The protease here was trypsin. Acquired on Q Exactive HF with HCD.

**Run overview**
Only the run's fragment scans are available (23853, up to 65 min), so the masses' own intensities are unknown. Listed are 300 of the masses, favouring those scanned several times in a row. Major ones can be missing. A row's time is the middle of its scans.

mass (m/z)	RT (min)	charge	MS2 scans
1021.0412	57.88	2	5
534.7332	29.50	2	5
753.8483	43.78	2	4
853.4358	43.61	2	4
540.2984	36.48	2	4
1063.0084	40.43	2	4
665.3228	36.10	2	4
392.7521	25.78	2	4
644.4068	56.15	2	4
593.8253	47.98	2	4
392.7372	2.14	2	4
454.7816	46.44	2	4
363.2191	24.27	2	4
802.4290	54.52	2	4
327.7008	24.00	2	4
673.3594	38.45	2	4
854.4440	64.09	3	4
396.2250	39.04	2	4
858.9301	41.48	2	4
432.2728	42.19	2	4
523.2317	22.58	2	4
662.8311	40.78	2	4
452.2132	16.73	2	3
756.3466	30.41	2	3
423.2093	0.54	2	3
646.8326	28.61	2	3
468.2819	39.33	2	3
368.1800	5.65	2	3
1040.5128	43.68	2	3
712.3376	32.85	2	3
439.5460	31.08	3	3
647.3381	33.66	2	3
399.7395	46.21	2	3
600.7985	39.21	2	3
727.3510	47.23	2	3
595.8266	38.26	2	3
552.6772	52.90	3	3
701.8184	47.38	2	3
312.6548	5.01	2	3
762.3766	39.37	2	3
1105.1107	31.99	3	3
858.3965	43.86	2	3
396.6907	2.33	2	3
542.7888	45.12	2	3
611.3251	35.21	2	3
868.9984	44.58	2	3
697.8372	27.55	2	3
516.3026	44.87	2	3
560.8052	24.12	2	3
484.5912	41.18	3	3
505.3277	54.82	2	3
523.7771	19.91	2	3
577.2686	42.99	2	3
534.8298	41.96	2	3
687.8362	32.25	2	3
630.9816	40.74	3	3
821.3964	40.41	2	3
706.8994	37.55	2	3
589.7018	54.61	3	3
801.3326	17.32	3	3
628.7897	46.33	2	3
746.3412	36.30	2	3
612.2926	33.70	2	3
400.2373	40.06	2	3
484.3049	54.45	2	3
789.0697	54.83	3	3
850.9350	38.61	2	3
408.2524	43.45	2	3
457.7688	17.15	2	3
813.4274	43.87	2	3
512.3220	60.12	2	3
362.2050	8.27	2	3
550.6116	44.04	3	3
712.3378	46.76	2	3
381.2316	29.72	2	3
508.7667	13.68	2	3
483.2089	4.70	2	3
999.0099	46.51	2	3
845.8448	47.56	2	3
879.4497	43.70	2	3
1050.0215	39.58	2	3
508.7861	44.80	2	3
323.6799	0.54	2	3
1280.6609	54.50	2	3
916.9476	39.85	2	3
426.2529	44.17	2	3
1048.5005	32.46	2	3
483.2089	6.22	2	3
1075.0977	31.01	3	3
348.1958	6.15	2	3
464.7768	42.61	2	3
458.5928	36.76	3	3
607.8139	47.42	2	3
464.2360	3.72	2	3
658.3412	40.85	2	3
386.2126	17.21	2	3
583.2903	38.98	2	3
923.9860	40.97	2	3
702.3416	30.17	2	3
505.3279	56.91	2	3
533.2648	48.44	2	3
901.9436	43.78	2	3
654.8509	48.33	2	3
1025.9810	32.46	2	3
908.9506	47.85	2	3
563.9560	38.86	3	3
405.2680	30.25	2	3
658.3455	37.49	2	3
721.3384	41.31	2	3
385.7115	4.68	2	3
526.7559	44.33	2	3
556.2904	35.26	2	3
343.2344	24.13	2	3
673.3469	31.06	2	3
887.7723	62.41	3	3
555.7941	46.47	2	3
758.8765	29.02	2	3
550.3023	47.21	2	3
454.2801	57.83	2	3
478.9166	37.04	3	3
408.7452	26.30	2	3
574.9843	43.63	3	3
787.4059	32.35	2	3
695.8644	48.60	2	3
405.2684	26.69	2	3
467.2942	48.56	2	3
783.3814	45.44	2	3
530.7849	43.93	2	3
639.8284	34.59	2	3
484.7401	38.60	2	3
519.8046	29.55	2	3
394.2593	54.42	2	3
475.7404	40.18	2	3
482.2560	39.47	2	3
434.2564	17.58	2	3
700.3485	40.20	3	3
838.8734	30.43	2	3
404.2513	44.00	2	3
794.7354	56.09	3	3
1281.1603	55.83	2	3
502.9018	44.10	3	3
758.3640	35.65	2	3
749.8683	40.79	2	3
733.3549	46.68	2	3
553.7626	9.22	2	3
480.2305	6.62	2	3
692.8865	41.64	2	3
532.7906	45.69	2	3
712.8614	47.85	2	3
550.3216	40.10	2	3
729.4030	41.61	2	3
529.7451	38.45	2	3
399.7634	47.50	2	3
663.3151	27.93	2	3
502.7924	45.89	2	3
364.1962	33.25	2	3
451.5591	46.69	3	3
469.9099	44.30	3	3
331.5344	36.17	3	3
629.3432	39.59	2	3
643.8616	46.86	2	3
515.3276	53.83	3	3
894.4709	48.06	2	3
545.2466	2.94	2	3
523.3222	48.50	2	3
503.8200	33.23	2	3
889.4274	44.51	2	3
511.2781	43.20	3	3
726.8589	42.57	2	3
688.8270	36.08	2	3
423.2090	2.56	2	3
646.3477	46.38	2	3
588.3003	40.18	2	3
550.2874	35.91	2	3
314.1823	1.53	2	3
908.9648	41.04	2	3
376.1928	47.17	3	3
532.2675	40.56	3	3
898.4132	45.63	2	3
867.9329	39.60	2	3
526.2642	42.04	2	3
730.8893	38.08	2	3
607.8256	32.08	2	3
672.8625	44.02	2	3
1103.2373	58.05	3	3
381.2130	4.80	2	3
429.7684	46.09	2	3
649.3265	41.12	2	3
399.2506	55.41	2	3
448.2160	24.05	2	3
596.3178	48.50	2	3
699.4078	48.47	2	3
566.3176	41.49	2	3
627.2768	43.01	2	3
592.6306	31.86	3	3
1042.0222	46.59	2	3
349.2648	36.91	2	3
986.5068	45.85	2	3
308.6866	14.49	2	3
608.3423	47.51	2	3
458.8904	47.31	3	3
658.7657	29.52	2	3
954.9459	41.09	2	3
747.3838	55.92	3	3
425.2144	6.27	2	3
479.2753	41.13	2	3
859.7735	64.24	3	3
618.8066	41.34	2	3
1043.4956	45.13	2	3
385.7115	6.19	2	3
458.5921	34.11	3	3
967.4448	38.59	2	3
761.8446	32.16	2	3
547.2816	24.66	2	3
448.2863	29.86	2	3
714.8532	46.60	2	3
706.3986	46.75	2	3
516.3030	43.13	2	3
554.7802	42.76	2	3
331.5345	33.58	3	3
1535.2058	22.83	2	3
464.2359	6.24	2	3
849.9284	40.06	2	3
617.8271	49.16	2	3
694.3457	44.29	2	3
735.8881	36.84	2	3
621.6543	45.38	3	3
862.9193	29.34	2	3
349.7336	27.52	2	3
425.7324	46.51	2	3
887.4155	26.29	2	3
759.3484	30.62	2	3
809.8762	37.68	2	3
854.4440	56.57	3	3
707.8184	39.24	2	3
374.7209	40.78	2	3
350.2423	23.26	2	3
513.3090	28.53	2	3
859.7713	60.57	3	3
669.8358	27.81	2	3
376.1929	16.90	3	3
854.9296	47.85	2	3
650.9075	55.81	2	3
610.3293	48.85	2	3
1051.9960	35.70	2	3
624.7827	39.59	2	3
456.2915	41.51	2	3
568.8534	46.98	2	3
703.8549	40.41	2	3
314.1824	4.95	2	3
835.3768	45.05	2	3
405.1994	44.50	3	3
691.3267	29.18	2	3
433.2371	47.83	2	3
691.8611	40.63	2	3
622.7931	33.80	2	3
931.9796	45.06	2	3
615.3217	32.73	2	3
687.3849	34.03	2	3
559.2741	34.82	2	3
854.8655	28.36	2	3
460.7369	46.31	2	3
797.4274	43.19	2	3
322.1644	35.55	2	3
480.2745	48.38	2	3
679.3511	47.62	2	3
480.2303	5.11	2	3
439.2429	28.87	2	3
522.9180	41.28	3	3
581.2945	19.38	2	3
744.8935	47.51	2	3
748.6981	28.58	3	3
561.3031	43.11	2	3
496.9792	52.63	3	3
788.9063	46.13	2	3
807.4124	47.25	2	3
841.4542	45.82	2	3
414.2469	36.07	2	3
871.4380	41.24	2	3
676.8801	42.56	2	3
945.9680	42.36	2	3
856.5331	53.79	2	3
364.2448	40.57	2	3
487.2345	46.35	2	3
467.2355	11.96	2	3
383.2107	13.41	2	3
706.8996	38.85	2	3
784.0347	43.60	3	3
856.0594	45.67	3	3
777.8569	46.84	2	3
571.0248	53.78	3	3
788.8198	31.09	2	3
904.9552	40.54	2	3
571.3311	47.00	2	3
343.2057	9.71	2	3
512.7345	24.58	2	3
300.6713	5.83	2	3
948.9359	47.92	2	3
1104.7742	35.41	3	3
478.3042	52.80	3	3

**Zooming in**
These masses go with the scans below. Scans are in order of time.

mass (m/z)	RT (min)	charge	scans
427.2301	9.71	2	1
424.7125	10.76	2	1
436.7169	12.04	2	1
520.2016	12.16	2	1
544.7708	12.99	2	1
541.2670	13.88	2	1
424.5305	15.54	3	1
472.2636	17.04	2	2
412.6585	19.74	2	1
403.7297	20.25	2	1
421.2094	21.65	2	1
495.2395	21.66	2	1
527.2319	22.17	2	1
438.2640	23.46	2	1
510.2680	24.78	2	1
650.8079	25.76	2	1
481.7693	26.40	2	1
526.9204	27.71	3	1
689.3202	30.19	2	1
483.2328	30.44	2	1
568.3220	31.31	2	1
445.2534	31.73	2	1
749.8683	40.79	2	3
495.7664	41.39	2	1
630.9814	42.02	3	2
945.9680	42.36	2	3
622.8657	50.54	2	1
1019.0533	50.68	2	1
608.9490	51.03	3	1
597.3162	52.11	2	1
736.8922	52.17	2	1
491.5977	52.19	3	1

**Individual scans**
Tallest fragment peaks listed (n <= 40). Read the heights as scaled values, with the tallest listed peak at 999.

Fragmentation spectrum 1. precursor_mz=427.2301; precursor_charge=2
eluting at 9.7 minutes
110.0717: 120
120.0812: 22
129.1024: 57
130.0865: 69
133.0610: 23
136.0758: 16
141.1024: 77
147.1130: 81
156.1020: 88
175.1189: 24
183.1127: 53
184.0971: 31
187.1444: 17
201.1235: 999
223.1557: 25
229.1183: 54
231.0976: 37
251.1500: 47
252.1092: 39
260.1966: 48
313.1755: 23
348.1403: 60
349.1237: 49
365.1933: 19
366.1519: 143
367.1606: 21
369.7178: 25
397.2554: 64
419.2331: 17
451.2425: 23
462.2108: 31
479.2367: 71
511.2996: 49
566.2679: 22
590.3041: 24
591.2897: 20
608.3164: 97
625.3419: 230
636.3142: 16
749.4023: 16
First choice: DINNHLK
Conf.: firm
Other contenders: n/a
Identified fragments:
110.07,imm H
129.10,y1-H2O+
130.09,y1-NH3+
147.11,y1+
201.12,a2+
223.16,HL-CO internal
229.12,b2+
251.15,HL internal
252.11,NH internal
260.20,y2+
313.18,y5++
365.19,NHL internal
366.15,NNH internal
369.72,y6++
397.26,y3+
479.24,INNH internal
511.30,y4+
608.32,y5-NH3+
625.34,y5+

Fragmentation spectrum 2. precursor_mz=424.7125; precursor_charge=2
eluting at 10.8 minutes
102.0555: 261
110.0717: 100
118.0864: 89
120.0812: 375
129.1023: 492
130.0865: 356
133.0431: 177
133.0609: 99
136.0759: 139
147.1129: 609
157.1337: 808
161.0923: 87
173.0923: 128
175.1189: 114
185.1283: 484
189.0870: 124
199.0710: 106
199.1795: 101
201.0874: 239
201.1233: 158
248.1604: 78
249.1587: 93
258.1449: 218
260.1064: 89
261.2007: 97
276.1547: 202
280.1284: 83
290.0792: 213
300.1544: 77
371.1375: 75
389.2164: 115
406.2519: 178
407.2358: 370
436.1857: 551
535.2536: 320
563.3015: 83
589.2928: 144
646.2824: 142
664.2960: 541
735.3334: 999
First choice: IAEVC(cam)EK
Conf.: firm
Other contenders: n/a
Identified fragments:
102.06,imm E
129.10,y1-H2O+
130.09,y1-NH3+
133.04,imm C(cam)
147.11,y1+
157.13,a2+
173.09,AE-CO internal
185.13,b2+
201.09,AE internal
258.14,y2-H2O+
260.11,VC(cam) internal
276.15,y2+
290.08,C(cam)E internal
300.15,AEV internal
436.19,y3+
535.25,y4+
646.28,y5-H2O+
664.30,y5+
735.33,y6+

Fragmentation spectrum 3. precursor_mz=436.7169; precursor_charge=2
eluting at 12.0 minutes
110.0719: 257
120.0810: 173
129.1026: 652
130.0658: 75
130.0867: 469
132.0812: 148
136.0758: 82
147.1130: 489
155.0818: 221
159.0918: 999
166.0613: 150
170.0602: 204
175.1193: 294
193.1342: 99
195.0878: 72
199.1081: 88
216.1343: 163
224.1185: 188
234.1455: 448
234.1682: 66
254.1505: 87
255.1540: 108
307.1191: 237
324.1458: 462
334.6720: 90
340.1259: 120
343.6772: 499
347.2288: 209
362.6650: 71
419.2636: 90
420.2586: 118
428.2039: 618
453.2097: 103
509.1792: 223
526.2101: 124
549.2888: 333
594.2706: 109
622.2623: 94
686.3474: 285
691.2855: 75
First choice: WHSDISK
Conf.: firm
Other contenders: n/a
Identified fragments:
110.07,imm H
129.10,y1-H2O+
130.09,y1-NH3+
147.11,y1+
159.09,imm W
216.13,y2-H2O+
234.15,y2+
324.15,b2+
334.67,y6-H2O++
340.13,HSD internal
343.68,y6++
347.23,y3+
428.20,precursor-NH3++
453.21,HSDI internal
526.21,b4+
549.29,y5+
686.35,y6+

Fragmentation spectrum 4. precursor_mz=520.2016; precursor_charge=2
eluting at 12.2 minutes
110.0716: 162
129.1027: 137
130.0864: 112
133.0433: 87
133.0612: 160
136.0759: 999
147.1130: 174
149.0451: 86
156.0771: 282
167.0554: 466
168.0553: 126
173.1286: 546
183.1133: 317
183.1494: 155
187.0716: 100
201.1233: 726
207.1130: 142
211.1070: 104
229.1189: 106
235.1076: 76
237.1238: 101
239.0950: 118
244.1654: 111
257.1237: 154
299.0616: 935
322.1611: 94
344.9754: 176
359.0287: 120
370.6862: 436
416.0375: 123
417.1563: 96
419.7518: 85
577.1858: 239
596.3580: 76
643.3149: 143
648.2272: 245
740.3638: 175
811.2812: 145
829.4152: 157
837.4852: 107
First choice: EVYAC(cam)C(cam)TH
Conf.: firm
Other contenders: n/a
Identified fragments:
110.07,imm H
133.04,imm C(cam)
136.08,imm Y
156.08,y1+
201.12,a2+
211.11,b2-H2O+
229.12,b2+
257.12,y2+
417.16,y3+
577.19,y4+
648.23,y5+
811.28,y6+

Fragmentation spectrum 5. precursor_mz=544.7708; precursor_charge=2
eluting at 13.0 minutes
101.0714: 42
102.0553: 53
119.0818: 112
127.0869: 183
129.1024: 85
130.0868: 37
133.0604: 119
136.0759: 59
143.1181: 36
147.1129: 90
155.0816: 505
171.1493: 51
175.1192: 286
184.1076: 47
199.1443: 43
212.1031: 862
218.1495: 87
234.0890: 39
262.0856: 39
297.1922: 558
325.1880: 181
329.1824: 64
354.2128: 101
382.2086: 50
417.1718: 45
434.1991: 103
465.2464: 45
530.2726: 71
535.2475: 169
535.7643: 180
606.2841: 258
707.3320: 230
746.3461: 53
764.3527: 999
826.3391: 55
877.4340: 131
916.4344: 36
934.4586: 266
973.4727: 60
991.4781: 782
First choice: PGGLGTATSGDR
Conf.: firm
Other contenders: n/a
Identified fragments:
127.09,a2+
155.08,b2+
175.12,y1+
184.11,a3+
212.10,b3+
297.19,a4+
325.19,b4+
329.18,GLGT internal
354.21,a5+
382.21,b5+
417.17,y4-NH3+
434.20,y4+
465.25,b6-H2O+
535.25,y5+
535.76,precursor-H2O++
606.28,y6+
707.33,y7+
746.35,y8-H2O+
764.35,y8+
877.43,y9+
934.46,y10+
973.47,y11-H2O+
991.48,y11+

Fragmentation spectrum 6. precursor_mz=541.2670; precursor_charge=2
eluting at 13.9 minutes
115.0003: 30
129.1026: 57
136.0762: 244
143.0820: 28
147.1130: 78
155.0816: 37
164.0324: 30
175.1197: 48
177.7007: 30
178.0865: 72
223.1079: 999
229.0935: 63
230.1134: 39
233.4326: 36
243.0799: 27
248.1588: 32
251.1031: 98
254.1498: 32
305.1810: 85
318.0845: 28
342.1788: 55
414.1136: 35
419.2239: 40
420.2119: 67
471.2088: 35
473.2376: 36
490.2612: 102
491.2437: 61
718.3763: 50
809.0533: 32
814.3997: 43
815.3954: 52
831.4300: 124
First choice: SYNNLANGTK
Conf.: firm
Other contenders: n/a
Identified fragments:
129.10,y1-H2O+
136.08,imm Y
147.11,y1+
223.11,a2+
229.09,NN internal
248.16,y2+
251.10,b2+
305.18,y3+
342.18,NNL internal
419.22,y4+
473.24,y5-NH3+
490.26,y5+
814.40,y8-NH3+
831.43,y8+

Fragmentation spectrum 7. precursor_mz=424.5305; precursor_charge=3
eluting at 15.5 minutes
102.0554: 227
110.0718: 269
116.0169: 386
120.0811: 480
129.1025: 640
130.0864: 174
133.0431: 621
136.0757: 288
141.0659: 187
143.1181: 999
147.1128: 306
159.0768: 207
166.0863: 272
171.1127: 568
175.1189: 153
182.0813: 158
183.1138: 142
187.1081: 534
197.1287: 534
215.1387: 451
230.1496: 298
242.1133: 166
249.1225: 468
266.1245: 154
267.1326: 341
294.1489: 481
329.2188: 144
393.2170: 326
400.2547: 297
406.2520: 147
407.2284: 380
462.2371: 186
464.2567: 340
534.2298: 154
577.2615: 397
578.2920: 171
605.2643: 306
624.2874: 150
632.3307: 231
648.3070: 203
First choice: KGFEDAC(cam)AVM(ox)K
Conf.: firm
Other contenders: n/a
Identified fragments:
102.06,imm E
120.08,imm F
129.10,y1-H2O+
130.09,y1-NH3+
133.04,imm C(cam)
147.11,y1+
230.15,y2-CH4SO+
294.15,y2+
329.22,y3-CH4SO+
393.22,y3+
400.25,y4-CH4SO+
462.24,b4+
464.26,y4+
577.26,b5+
624.29,y5+
648.31,b6+

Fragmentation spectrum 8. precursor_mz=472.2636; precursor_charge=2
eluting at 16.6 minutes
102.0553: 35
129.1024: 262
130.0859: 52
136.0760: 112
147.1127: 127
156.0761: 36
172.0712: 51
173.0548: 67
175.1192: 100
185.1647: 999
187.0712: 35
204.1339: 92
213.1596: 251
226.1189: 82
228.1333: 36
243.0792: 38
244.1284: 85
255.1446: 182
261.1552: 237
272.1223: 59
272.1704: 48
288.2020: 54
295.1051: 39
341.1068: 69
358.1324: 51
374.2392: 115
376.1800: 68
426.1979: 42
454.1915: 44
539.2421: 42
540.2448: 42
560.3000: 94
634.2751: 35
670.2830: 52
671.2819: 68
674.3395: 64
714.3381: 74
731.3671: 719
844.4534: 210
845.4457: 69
First choice: VLGNGELNK
Conf.: firm
Other contenders: n/a
Identified fragments:
102.06,imm E
129.10,y1-H2O+
130.09,y1-NH3+
147.11,y1+
172.07,GN internal
185.16,a2+
187.07,GE internal
213.16,b2+
228.13,LN internal
244.13,y2-NH3+
261.16,y2+
358.13,GNGE internal
374.24,y3+
560.30,y5+
674.34,y6+
714.34,y7-NH3+
731.37,y7+
844.45,y8+
Likely co-fragmented peptide: DGVMYGDGK, 2+, precursor 471.21. Ions: b2+ 173.05, y2+ 204.13, b3+ 272.12, y4+ 376.18, y5+ 539.24, y6+ 670.28

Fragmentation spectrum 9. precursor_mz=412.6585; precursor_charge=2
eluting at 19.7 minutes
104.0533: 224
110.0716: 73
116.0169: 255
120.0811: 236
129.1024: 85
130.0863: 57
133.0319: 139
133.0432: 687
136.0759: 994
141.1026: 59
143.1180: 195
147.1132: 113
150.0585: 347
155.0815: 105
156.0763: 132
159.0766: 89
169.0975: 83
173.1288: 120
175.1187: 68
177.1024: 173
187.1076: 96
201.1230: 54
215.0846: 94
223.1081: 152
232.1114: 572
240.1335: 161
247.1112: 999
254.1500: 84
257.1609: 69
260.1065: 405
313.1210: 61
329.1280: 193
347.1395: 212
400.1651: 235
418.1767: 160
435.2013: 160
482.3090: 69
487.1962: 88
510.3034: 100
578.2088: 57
First choice: C(cam)VSAC(cam)PM
Conf.: good
Other contenders: n/a
Identified fragments:
104.05,imm M
133.04,a1+
150.06,y1+
159.08,SA internal
169.10,VS-H2O internal
187.11,VS internal
232.11,a2+
247.11,y2+
260.11,b2+
329.13,b3-H2O+
347.14,b3+
400.17,b4-H2O+
418.18,b4+
578.21,b5+

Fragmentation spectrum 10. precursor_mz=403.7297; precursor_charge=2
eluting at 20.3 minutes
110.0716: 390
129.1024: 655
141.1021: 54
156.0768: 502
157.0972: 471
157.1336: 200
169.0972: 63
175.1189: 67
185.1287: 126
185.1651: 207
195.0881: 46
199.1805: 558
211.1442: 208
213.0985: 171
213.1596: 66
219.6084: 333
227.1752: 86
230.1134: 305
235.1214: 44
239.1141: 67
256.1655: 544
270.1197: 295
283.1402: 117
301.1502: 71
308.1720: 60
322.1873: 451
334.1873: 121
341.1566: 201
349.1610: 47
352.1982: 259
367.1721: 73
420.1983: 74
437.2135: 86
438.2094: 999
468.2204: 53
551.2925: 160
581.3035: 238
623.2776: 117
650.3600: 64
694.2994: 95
First choice: GVVLPAGGH
Conf.: firm
Other contenders: n/a
Identified fragments:
110.07,imm H
129.10,a2+
141.10,PA-CO internal
156.08,y1+
157.10,b2+
169.10,PA internal
185.17,VL-CO internal
195.09,y2-H2O+
211.14,LP internal
213.10,y2+
213.16,VL internal
219.61,y5++
256.17,b3+
270.12,y3+
283.14,PAGG internal
341.16,y4+
438.21,y5+
551.29,y6+
650.36,y7+

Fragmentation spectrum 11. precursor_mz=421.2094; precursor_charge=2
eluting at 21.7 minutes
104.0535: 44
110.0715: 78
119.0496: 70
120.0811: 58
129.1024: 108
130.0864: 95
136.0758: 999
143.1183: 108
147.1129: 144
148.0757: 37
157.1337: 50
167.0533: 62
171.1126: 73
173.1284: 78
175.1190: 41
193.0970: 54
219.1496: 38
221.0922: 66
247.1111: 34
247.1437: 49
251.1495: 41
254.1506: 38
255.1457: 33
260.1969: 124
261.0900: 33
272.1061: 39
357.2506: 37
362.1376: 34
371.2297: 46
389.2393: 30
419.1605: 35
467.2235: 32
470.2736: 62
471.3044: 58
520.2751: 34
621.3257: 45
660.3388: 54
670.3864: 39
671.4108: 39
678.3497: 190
First choice: YGTMELK
Conf.: firm
Other contenders: n/a
Identified fragments:
104.05,imm M
129.10,y1-H2O+
130.09,y1-NH3+
136.08,imm Y
147.11,y1+
193.10,a2+
221.09,b2+
260.20,y2+
261.09,ME internal
362.14,TME internal
371.23,y3-H2O+
389.24,y3+
419.16,GTME internal
520.28,y4+
621.33,y5+
660.34,y6-H2O+
678.35,y6+

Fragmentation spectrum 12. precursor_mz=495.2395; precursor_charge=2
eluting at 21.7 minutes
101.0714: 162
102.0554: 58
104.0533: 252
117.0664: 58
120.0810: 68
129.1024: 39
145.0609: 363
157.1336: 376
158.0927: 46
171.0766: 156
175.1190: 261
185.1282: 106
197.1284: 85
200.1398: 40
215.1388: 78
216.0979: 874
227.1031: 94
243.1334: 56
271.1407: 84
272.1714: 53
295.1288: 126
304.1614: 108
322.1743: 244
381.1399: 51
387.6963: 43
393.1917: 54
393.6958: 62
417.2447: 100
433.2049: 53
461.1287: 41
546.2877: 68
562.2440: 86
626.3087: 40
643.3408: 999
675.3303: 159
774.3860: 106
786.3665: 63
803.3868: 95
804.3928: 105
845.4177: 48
First choice: SGAMPEIER
Conf.: firm
Other contenders: n/a
Identified fragments:
102.06,imm E
104.05,imm M
117.07,a2+
145.06,b2+
158.09,y1-NH3+
175.12,y1+
215.14,EI-CO internal
216.10,b3+
227.10,PE internal
243.13,EI internal
304.16,y2+
322.17,y5++
387.70,y6++
417.24,y3+
546.29,y4+
626.31,y5-NH3+
643.34,y5+
774.39,y6+
845.42,y7+

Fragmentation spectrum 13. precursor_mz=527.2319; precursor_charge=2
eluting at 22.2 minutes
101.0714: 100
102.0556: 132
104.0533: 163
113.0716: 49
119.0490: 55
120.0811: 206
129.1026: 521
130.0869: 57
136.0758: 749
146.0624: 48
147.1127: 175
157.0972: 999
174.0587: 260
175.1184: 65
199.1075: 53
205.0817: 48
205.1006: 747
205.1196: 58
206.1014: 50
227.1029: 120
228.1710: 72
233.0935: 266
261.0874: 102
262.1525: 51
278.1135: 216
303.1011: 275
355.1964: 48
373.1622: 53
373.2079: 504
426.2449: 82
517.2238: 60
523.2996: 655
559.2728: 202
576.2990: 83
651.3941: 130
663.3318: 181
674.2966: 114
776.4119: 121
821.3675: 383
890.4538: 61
First choice: TMFDGEPEK
Conf.: firm
Other contenders: n/a
Identified fragments:
102.06,imm E
104.05,imm M
120.08,imm F
129.10,y1-H2O+
130.09,y1-NH3+
147.11,y1+
205.10,a2+
206.10,a2+ M+1
233.09,b2+
355.20,y3-H2O+
373.21,y3+
559.27,y5+
674.30,y6+
821.37,y7+

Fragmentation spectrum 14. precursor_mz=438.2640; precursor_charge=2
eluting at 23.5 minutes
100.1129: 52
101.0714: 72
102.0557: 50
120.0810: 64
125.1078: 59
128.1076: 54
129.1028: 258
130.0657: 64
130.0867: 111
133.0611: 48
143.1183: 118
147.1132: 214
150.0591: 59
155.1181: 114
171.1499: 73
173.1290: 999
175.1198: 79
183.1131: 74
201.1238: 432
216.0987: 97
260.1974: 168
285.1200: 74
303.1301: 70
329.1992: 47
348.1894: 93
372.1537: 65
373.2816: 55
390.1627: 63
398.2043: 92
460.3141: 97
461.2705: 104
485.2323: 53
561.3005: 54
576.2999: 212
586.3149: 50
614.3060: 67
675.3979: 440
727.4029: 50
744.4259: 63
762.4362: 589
First choice: LSSQSLLK
Conf.: firm
Other contenders: n/a
Identified fragments:
101.07,imm Q
129.10,y1-H2O+
130.09,y1-NH3+
147.11,y1+
173.13,a2+
183.11,b2-H2O+
201.12,b2+
216.10,SQ internal
260.20,y2+
285.12,SSQ-H2O internal
303.13,SSQ internal
329.20,y6-H2O++
373.28,y3+
390.16,SSQS internal
398.20,b4-H2O+
460.31,y4+
485.23,b5-H2O+
675.40,y6+
744.43,y7-H2O+
762.44,y7+

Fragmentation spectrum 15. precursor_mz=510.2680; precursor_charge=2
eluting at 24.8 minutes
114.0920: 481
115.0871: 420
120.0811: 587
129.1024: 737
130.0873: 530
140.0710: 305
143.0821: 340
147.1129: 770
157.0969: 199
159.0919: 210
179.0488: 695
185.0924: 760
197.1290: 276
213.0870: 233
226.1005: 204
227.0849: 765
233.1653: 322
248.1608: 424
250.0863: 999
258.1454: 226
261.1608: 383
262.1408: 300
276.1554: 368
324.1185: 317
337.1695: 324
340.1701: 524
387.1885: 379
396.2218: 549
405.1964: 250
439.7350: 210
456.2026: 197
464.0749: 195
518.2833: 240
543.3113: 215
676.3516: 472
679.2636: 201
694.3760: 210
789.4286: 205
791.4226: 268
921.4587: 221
First choice: ETLSALEEK
Conf.: firm
Other contenders: n/a
Identified fragments:
129.10,y1-H2O+
130.09,y1-NH3+
147.11,y1+
213.09,b2-H2O+
258.15,y2-H2O+
276.16,y2+
387.19,y3-H2O+
405.20,y3+
518.28,y4+
676.35,y6+
789.43,y7+

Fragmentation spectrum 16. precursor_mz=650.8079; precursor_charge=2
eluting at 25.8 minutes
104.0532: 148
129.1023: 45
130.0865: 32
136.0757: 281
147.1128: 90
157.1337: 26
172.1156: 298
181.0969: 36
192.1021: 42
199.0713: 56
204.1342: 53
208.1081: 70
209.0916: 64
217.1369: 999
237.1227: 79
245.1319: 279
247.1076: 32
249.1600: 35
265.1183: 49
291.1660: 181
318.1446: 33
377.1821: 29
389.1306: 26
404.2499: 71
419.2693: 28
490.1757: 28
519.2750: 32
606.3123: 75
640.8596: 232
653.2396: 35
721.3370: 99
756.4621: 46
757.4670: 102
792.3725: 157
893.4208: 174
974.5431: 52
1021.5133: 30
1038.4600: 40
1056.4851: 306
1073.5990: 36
First choice: MIYTADSDISGK
Conf.: firm
Other contenders: n/a
Identified fragments:
104.05,imm M
129.10,y1-H2O+
130.09,y1-NH3+
136.08,imm Y
147.11,y1+
204.13,y2+
217.14,a2+
237.12,YT-CO internal
245.13,b2+
247.11,YT-H2O internal
265.12,YT internal
291.17,y3+
389.13,ADSD internal
404.25,y4+
519.28,y5+
606.31,y6+
721.34,y7+
792.37,y8+
893.42,y9+
1056.49,y10+

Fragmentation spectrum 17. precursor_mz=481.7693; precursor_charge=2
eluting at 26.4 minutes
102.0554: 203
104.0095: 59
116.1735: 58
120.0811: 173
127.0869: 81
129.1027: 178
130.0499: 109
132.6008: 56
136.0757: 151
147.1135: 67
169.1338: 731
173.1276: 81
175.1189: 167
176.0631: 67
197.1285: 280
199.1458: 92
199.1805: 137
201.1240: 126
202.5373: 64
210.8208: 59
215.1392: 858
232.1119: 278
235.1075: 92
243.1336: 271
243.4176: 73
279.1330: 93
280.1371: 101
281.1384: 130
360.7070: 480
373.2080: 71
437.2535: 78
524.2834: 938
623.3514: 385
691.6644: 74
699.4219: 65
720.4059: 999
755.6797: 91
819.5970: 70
First choice: LEPVSYVR
Conf.: firm
Other contenders: n/a
Identified fragments:
102.06,imm E
136.08,imm Y
169.13,PV-CO internal
175.12,y1+
197.13,PV internal
215.14,a2+
243.13,b2+
360.71,y6++
437.25,y3+
524.28,y4+
623.35,y5+
720.41,y6+

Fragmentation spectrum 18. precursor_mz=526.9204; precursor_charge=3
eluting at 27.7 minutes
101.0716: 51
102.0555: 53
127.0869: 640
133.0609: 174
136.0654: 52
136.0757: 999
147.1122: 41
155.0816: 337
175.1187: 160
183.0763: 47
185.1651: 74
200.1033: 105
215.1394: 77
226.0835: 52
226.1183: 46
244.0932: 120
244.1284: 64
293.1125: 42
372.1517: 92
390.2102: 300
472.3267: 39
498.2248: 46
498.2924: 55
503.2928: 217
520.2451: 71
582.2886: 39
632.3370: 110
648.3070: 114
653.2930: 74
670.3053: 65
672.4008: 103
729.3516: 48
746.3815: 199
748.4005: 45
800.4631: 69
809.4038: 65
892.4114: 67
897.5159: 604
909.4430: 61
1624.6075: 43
First choice: AQNEQVYNELSQR
Conf.: firm
Other contenders: n/a
Identified fragments:
101.07,imm Q
102.06,imm E
136.08,imm Y
175.12,y1+
183.08,b2-NH3+
200.10,b2+
226.08,NE-H2O internal
244.09,NE internal
372.15,QNE internal
390.21,y3+
503.29,y4+
632.34,y5+
653.29,b6-NH3+
729.35,y6-NH3+
746.38,y6+
892.41,y7-NH3+
909.44,y7+

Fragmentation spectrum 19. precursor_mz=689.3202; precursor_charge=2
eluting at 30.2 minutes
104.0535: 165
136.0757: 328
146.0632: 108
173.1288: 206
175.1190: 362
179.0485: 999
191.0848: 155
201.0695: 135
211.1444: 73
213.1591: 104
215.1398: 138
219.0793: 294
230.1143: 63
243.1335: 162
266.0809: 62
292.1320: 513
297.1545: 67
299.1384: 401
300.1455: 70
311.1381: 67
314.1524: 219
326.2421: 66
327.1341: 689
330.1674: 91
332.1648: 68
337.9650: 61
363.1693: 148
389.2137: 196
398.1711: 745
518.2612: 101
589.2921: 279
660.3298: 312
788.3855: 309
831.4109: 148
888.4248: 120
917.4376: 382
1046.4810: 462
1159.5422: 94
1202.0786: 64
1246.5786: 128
First choice: MSIEEQAAEVDR
Conf.: firm
Other contenders: n/a
Identified fragments:
104.05,imm M
175.12,y1+
191.08,a2+
201.07,b2-H2O+
219.08,b2+
314.15,b3-H2O+
330.17,SIE internal
332.16,b3+
389.21,y3+
518.26,y4+
589.29,y5+
660.33,y6+
788.39,y7+
917.44,y8+
1046.48,y9+
1159.54,y10+
1246.58,y11+

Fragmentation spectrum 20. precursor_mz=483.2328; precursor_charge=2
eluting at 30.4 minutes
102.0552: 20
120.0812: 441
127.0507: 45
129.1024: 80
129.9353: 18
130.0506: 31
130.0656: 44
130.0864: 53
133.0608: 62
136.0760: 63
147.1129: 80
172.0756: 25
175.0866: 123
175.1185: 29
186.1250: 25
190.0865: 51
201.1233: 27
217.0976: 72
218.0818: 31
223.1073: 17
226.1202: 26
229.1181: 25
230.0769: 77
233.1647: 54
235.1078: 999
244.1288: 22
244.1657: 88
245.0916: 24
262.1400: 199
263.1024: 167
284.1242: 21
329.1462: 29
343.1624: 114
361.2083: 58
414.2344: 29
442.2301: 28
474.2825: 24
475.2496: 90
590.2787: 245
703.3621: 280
First choice: DFIDNVDK
Conf.: firm
Other contenders: n/a
Identified fragments:
120.08,imm F
129.10,y1-H2O+
130.09,y1-NH3+
147.11,y1+
201.12,ID-CO internal
229.12,ID internal
230.08,DN internal
235.11,a2+
244.13,y2-H2O+
245.09,b2-H2O+
262.14,y2+
263.10,b2+
329.15,DNV internal
343.16,IDN internal
361.21,y3+
442.23,IDNV internal
475.25,y4+
590.28,y5+
703.36,y6+

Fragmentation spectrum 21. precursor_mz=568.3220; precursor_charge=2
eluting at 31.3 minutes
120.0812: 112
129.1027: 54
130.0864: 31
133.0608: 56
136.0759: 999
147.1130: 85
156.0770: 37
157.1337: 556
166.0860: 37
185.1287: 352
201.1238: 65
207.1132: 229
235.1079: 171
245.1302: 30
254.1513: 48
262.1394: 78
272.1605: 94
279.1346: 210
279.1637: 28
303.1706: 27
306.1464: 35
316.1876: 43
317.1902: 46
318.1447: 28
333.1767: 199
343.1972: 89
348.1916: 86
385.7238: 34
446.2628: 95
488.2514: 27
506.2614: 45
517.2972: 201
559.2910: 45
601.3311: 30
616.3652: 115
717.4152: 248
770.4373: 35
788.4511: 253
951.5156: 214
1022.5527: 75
First choice: LAYATVAIADK
Conf.: firm
Other contenders: n/a
Identified fragments:
129.10,y1-H2O+
130.09,y1-NH3+
136.08,imm Y
147.11,y1+
157.13,a2+
185.13,b2+
201.12,TV internal
207.11,AY-CO internal
235.11,AY internal
254.15,ATV-H2O internal
262.14,y2+
272.16,ATV internal
306.15,AYA internal
333.18,y3+
343.20,ATVA internal
348.19,b3+
385.72,y8-H2O++
446.26,y4+
517.30,y5+
601.33,b6-H2O+
616.37,y6+
717.42,y7+
770.44,y8-H2O+
788.45,y8+
951.52,y9+
1022.55,y10+

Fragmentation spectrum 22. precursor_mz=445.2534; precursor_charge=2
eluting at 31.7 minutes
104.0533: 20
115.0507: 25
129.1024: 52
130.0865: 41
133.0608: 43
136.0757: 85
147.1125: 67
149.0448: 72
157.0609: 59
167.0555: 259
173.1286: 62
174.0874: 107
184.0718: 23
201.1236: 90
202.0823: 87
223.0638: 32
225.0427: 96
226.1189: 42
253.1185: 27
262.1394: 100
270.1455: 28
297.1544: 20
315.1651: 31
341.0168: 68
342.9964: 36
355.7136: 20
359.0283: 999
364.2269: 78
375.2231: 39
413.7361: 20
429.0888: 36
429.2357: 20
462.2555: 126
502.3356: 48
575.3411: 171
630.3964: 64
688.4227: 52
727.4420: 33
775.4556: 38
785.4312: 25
First choice: NSLLSLDK
Conf.: firm
Other contenders: n/a
Identified fragments:
129.10,y1-H2O+
130.09,y1-NH3+
147.11,y1+
174.09,a2+
184.07,b2-H2O+
202.08,b2+
262.14,y2+
297.15,b3-H2O+
315.17,b3+
375.22,y3+
429.24,LSLD internal
462.26,y4+
575.34,y5+
688.42,y6+
775.46,y7+

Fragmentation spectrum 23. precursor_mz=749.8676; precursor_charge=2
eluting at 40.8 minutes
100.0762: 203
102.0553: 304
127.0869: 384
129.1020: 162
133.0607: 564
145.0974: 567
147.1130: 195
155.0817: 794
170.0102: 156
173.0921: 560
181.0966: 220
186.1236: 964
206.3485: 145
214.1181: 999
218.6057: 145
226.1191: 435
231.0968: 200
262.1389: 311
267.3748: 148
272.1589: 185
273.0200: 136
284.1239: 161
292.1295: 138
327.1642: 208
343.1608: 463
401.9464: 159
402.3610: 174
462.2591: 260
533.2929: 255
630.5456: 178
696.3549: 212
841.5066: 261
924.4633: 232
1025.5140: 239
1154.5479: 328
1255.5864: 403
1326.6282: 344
First choice: unassigned

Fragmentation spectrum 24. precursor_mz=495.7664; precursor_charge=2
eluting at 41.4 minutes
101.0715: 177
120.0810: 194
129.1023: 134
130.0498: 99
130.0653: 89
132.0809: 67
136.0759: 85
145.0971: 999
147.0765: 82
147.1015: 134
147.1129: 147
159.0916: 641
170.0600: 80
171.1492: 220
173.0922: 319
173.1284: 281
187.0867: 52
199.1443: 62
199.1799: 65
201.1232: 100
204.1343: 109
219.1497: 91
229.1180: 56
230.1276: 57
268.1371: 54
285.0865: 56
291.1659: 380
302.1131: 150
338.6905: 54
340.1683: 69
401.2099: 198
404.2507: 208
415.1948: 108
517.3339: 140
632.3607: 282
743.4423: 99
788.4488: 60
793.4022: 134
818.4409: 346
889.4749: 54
First choice: TAWDIISGK
Conf.: firm
Other contenders: n/a
Identified fragments:
129.10,y1-H2O+
145.10,a2+
147.11,y1+
159.09,imm W
173.09,b2+
173.13,IS-CO internal
201.12,IS internal
204.13,y2+
229.12,DI internal
291.17,y3+
302.11,WD internal
401.21,y7-NH3++
404.25,y4+
415.19,WDI internal
517.33,y5+
632.36,y6+
818.44,y7+
889.47,y8+

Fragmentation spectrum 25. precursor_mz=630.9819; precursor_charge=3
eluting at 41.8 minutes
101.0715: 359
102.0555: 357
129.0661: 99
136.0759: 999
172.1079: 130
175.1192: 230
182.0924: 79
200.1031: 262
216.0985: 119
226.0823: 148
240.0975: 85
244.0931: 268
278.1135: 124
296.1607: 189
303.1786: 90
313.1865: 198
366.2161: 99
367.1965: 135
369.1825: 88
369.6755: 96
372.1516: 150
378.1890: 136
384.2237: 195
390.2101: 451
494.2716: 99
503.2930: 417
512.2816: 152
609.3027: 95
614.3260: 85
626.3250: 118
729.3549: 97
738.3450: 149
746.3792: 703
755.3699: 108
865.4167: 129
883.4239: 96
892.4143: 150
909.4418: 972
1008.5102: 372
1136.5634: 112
Against scan 18, this peptide measures about 312.18 Da heavier. The peaks in common include that scan's y1+, y3+, y4+, y6+ and y7+. Moved by the same mass: that scan's b2+ to 512.28 (b5+ here).
First choice: QALAQNEQVYNELSQR
Conf.: firm
Other contenders: n/a
Identified fragments:
101.07,a1+
102.06,imm E
136.08,imm Y
172.11,a2+
175.12,y1+
182.09,b2-H2O+
200.10,b2+
216.10,SQ internal
226.08,NE-H2O internal
244.09,NE internal
278.11,YN internal
296.16,b3-NH3+
303.18,y2+
313.19,b3+
366.22,b4-H2O+
367.20,b4-NH3+
372.15,QNE internal
384.22,b4+
390.21,y3+
494.27,b5-H2O+
503.29,y4+
512.28,b5+
609.30,b6-NH3+
614.33,y5-H2O+
626.33,b6+
729.35,y6-NH3+
738.35,b7-NH3+
746.38,y6+
755.37,b7+
865.42,b8-H2O+
883.42,b8+
892.41,y7-NH3+
909.44,y7+
1008.51,y8+
1136.56,y9+

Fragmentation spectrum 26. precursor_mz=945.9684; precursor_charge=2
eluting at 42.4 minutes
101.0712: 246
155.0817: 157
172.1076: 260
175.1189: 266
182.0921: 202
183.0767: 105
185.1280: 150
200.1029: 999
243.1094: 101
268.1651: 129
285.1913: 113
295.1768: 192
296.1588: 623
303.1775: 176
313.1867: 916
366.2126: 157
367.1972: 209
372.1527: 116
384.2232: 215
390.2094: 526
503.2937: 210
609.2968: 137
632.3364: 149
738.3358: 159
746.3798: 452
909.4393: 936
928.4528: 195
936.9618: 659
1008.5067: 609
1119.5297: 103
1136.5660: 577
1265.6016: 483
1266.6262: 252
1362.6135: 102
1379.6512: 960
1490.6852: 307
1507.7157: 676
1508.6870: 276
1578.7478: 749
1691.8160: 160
Same neutral mass as scan 25, at another charge. Recurring here: scan 25's y1+, y2+, y3+, y4+, y6+, y7+, y8+ and y9+.
First choice: QALAQNEQVYNELSQR
Conf.: firm
Other contenders: n/a
Identified fragments:
101.07,a1+
172.11,a2+
175.12,y1+
182.09,b2-H2O+
183.08,b2-NH3+
185.13,AL internal
200.10,b2+
243.11,QN internal
285.19,a3+
295.18,b3-H2O+
296.16,b3-NH3+
303.18,y2+
313.19,b3+
366.21,b4-H2O+
367.20,b4-NH3+
372.15,QNE internal
384.22,b4+
390.21,y3+
503.29,y4+
609.30,b6-NH3+
632.34,y5+
738.34,b7-NH3+
746.38,y6+
909.44,y7+
936.96,precursor-H2O++
1008.51,y8+
1136.57,y9+
1265.60,y10+
1362.61,y11-NH3+
1379.65,y11+
1490.69,y12-NH3+
1507.72,y12+
1578.75,y13+

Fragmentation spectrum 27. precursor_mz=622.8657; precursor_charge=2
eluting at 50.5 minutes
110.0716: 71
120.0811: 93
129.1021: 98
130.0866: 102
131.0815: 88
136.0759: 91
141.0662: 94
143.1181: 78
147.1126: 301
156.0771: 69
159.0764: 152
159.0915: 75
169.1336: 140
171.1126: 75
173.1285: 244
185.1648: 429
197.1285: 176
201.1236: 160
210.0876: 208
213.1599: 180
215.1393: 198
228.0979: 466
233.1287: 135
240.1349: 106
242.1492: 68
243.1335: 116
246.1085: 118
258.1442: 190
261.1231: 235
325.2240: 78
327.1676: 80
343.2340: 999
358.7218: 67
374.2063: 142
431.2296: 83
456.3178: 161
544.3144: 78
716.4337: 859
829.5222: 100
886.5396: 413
First choice: ASSLGLPYLPVK
Conf.: firm
Other contenders: n/a
Identified fragments:
129.10,y1-H2O+
130.09,y1-NH3+
131.08,a2+
136.08,imm Y
141.07,b2-H2O+
143.12,LG-CO internal
147.11,y1+
159.08,b2+
169.13,PV-CO internal
171.11,LG internal
173.13,SL-CO internal
197.13,PV internal
201.12,SL internal
228.10,b3-H2O+
233.13,PY-CO internal
240.13,SLG-H2O internal
246.11,b3+
258.14,SLG internal
261.12,PY internal
325.22,y3-H2O+
343.23,y3+
358.72,y6++
374.21,LPY internal
431.23,GLPY internal
456.32,y4+
716.43,y6+
829.52,y7+
886.54,y8+

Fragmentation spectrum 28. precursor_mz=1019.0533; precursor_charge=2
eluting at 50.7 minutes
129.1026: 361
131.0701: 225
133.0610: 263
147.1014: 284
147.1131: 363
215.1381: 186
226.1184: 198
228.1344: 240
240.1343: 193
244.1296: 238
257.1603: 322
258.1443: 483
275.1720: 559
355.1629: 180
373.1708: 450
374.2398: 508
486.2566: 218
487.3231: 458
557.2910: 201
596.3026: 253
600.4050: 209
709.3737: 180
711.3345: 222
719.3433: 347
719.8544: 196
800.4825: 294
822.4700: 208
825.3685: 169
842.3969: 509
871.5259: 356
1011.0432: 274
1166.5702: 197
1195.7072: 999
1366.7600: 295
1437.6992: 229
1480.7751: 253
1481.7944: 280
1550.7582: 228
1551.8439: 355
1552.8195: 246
First choice: no confident match

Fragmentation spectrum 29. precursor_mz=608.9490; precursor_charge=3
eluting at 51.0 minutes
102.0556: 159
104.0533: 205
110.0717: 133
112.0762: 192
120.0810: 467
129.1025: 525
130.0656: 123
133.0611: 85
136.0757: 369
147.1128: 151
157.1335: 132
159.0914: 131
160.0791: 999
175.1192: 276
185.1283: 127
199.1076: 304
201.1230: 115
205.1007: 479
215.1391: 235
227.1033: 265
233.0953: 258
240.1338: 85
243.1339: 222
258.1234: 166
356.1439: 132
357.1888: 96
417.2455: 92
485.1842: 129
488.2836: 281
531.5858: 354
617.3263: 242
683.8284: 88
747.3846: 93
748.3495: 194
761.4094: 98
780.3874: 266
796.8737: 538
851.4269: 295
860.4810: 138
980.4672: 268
First choice: MTPEEEKEAYEALER
Conf.: firm
Other contenders: n/a
Identified fragments:
102.06,imm E
104.05,imm M
136.08,imm Y
157.13,AL-CO internal
175.12,y1+
185.13,AL internal
199.11,TP internal
205.10,a2+
215.14,LE-CO internal
227.10,PE internal
233.10,b2+
243.13,LE internal
356.14,PEE internal
417.25,y3+
485.18,PEEE internal
488.28,y4+
531.59,y13+++
617.33,y5+
683.83,y11++
748.35,y12++
780.39,y6+
796.87,y13++
851.43,y7+
980.47,y8+

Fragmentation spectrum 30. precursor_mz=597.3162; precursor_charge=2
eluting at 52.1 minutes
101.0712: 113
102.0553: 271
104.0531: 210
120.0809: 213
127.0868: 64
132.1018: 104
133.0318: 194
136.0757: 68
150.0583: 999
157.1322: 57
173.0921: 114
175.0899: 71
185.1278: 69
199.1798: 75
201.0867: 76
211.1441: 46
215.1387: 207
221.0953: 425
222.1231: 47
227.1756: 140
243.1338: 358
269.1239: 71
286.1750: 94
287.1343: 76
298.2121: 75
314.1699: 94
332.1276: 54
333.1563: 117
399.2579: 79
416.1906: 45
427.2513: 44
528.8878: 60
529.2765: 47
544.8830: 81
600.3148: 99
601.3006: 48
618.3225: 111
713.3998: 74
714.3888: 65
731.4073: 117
First choice: FGQTLAILEAM
Conf.: firm
Other contenders: n/a
Identified fragments:
101.07,imm Q
102.06,imm E
104.05,imm M
120.08,imm F
150.06,y1+
157.13,LA-CO internal
173.09,EA-CO internal
185.13,LA internal
199.18,IL-CO internal
201.09,EA internal
215.14,TL internal
221.10,y2+
227.18,IL internal
243.13,LE internal
269.12,GQT-H2O internal
286.18,TLA internal
287.13,GQT internal
298.21,LAI internal
314.17,LEA internal
332.13,y3-H2O+
333.16,b3+
399.26,TLAI internal
416.19,b4-H2O+
529.28,b5-H2O+
600.31,b6-H2O+
601.30,b6-NH3+
618.32,b6+
713.40,b7-H2O+
714.39,b7-NH3+
731.41,b7+

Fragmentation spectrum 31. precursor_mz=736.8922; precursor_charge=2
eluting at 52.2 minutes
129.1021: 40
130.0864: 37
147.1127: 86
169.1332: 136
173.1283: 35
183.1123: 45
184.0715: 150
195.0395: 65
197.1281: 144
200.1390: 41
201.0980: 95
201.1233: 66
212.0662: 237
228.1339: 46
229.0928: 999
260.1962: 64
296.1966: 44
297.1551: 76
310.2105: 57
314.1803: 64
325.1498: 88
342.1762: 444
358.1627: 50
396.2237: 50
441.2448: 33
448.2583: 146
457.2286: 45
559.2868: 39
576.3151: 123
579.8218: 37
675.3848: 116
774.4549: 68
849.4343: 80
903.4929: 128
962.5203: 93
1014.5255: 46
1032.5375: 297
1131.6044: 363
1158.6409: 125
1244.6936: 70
First choice: NNIVEEVVQGMIK
Conf.: firm
Other contenders: n/a
Identified fragments:
129.10,y1-H2O+
130.09,y1-NH3+
147.11,y1+
200.14,NI-CO internal
201.10,a2+
212.07,b2-NH3+
228.13,NI internal
229.09,b2+
260.20,y2+
314.18,a3+
325.15,b3-NH3+
342.18,b3+
358.16,VEE internal
441.24,b4+
448.26,y4+
457.23,VEEV internal
559.29,y5-NH3+
576.32,y5+
675.38,y6+
774.45,y7+
903.49,y8+
1014.53,y9-H2O+
1032.54,y9+
1131.60,y10+
1244.69,y11+

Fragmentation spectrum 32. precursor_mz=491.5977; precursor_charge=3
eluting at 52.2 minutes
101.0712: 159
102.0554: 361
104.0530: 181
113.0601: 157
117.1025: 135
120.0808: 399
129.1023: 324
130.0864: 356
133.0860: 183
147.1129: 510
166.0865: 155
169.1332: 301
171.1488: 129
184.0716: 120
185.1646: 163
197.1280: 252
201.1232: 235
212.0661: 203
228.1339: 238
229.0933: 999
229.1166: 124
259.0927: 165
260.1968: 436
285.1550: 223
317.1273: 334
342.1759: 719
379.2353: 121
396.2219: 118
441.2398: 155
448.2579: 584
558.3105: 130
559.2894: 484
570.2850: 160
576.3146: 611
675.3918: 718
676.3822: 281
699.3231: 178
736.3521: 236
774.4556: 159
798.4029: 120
The same neutral mass as scan 31, at another charge and at about the same time. The peaks in common include that scan's b3+, b4+, y1+, y2+, y4+, y5+, y6+ and y7+.
First choice: NNIVEEVVQGMIK
Conf.: firm
Other contenders: n/a
Identified fragments:
101.07,imm Q
102.06,imm E
104.05,imm M
129.10,y1-H2O+
130.09,y1-NH3+
147.11,y1+
201.12,VE-CO internal
212.07,b2-NH3+
228.13,NI internal
229.09,b2+
229.12,VE internal
259.09,EE internal
260.20,y2+
285.16,VQG internal
317.13,QGM internal
342.18,b3+
441.24,b4+
448.26,y4+
559.29,y5-NH3+
570.29,b5+
576.31,y5+
675.39,y6+
699.32,b6+
774.46,y7+
798.40,b7+

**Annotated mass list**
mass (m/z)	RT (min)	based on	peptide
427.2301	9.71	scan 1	DINNHLK
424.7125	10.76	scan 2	IAEVC(cam)EK
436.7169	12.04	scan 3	WHSDISK
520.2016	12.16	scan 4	EVYAC(cam)C(cam)TH
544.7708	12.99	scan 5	PGGLGTATSGDR
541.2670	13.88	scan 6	SYNNLANGTK
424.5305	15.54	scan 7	KGFEDAC(cam)AVM(ox)K
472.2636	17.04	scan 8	VLGNGELNK
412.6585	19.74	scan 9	C(cam)VSAC(cam)PM
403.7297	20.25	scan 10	GVVLPAGGH
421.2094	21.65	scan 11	YGTMELK
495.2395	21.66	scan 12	SGAMPEIER
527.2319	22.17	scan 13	TMFDGEPEK
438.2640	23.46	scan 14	LSSQSLLK
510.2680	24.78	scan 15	ETLSALEEK
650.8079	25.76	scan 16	MIYTADSDISGK
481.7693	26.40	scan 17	LEPVSYVR
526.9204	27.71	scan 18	AQNEQVYNELSQR
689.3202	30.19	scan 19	MSIEEQAAEVDR
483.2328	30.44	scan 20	DFIDNVDK
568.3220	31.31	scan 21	LAYATVAIADK
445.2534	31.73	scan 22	NSLLSLDK
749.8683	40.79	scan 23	unknown
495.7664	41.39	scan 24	TAWDIISGK
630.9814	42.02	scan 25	QALAQNEQVYNELSQR
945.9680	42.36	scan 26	QALAQNEQVYNELSQR
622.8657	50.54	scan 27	ASSLGLPYLPVK
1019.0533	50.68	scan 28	unknown
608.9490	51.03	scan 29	MTPEEEKEAYEALER
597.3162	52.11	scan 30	FGQTLAILEAM
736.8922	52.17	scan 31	NNIVEEVVQGMIK
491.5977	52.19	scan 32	NNIVEEVVQGMIK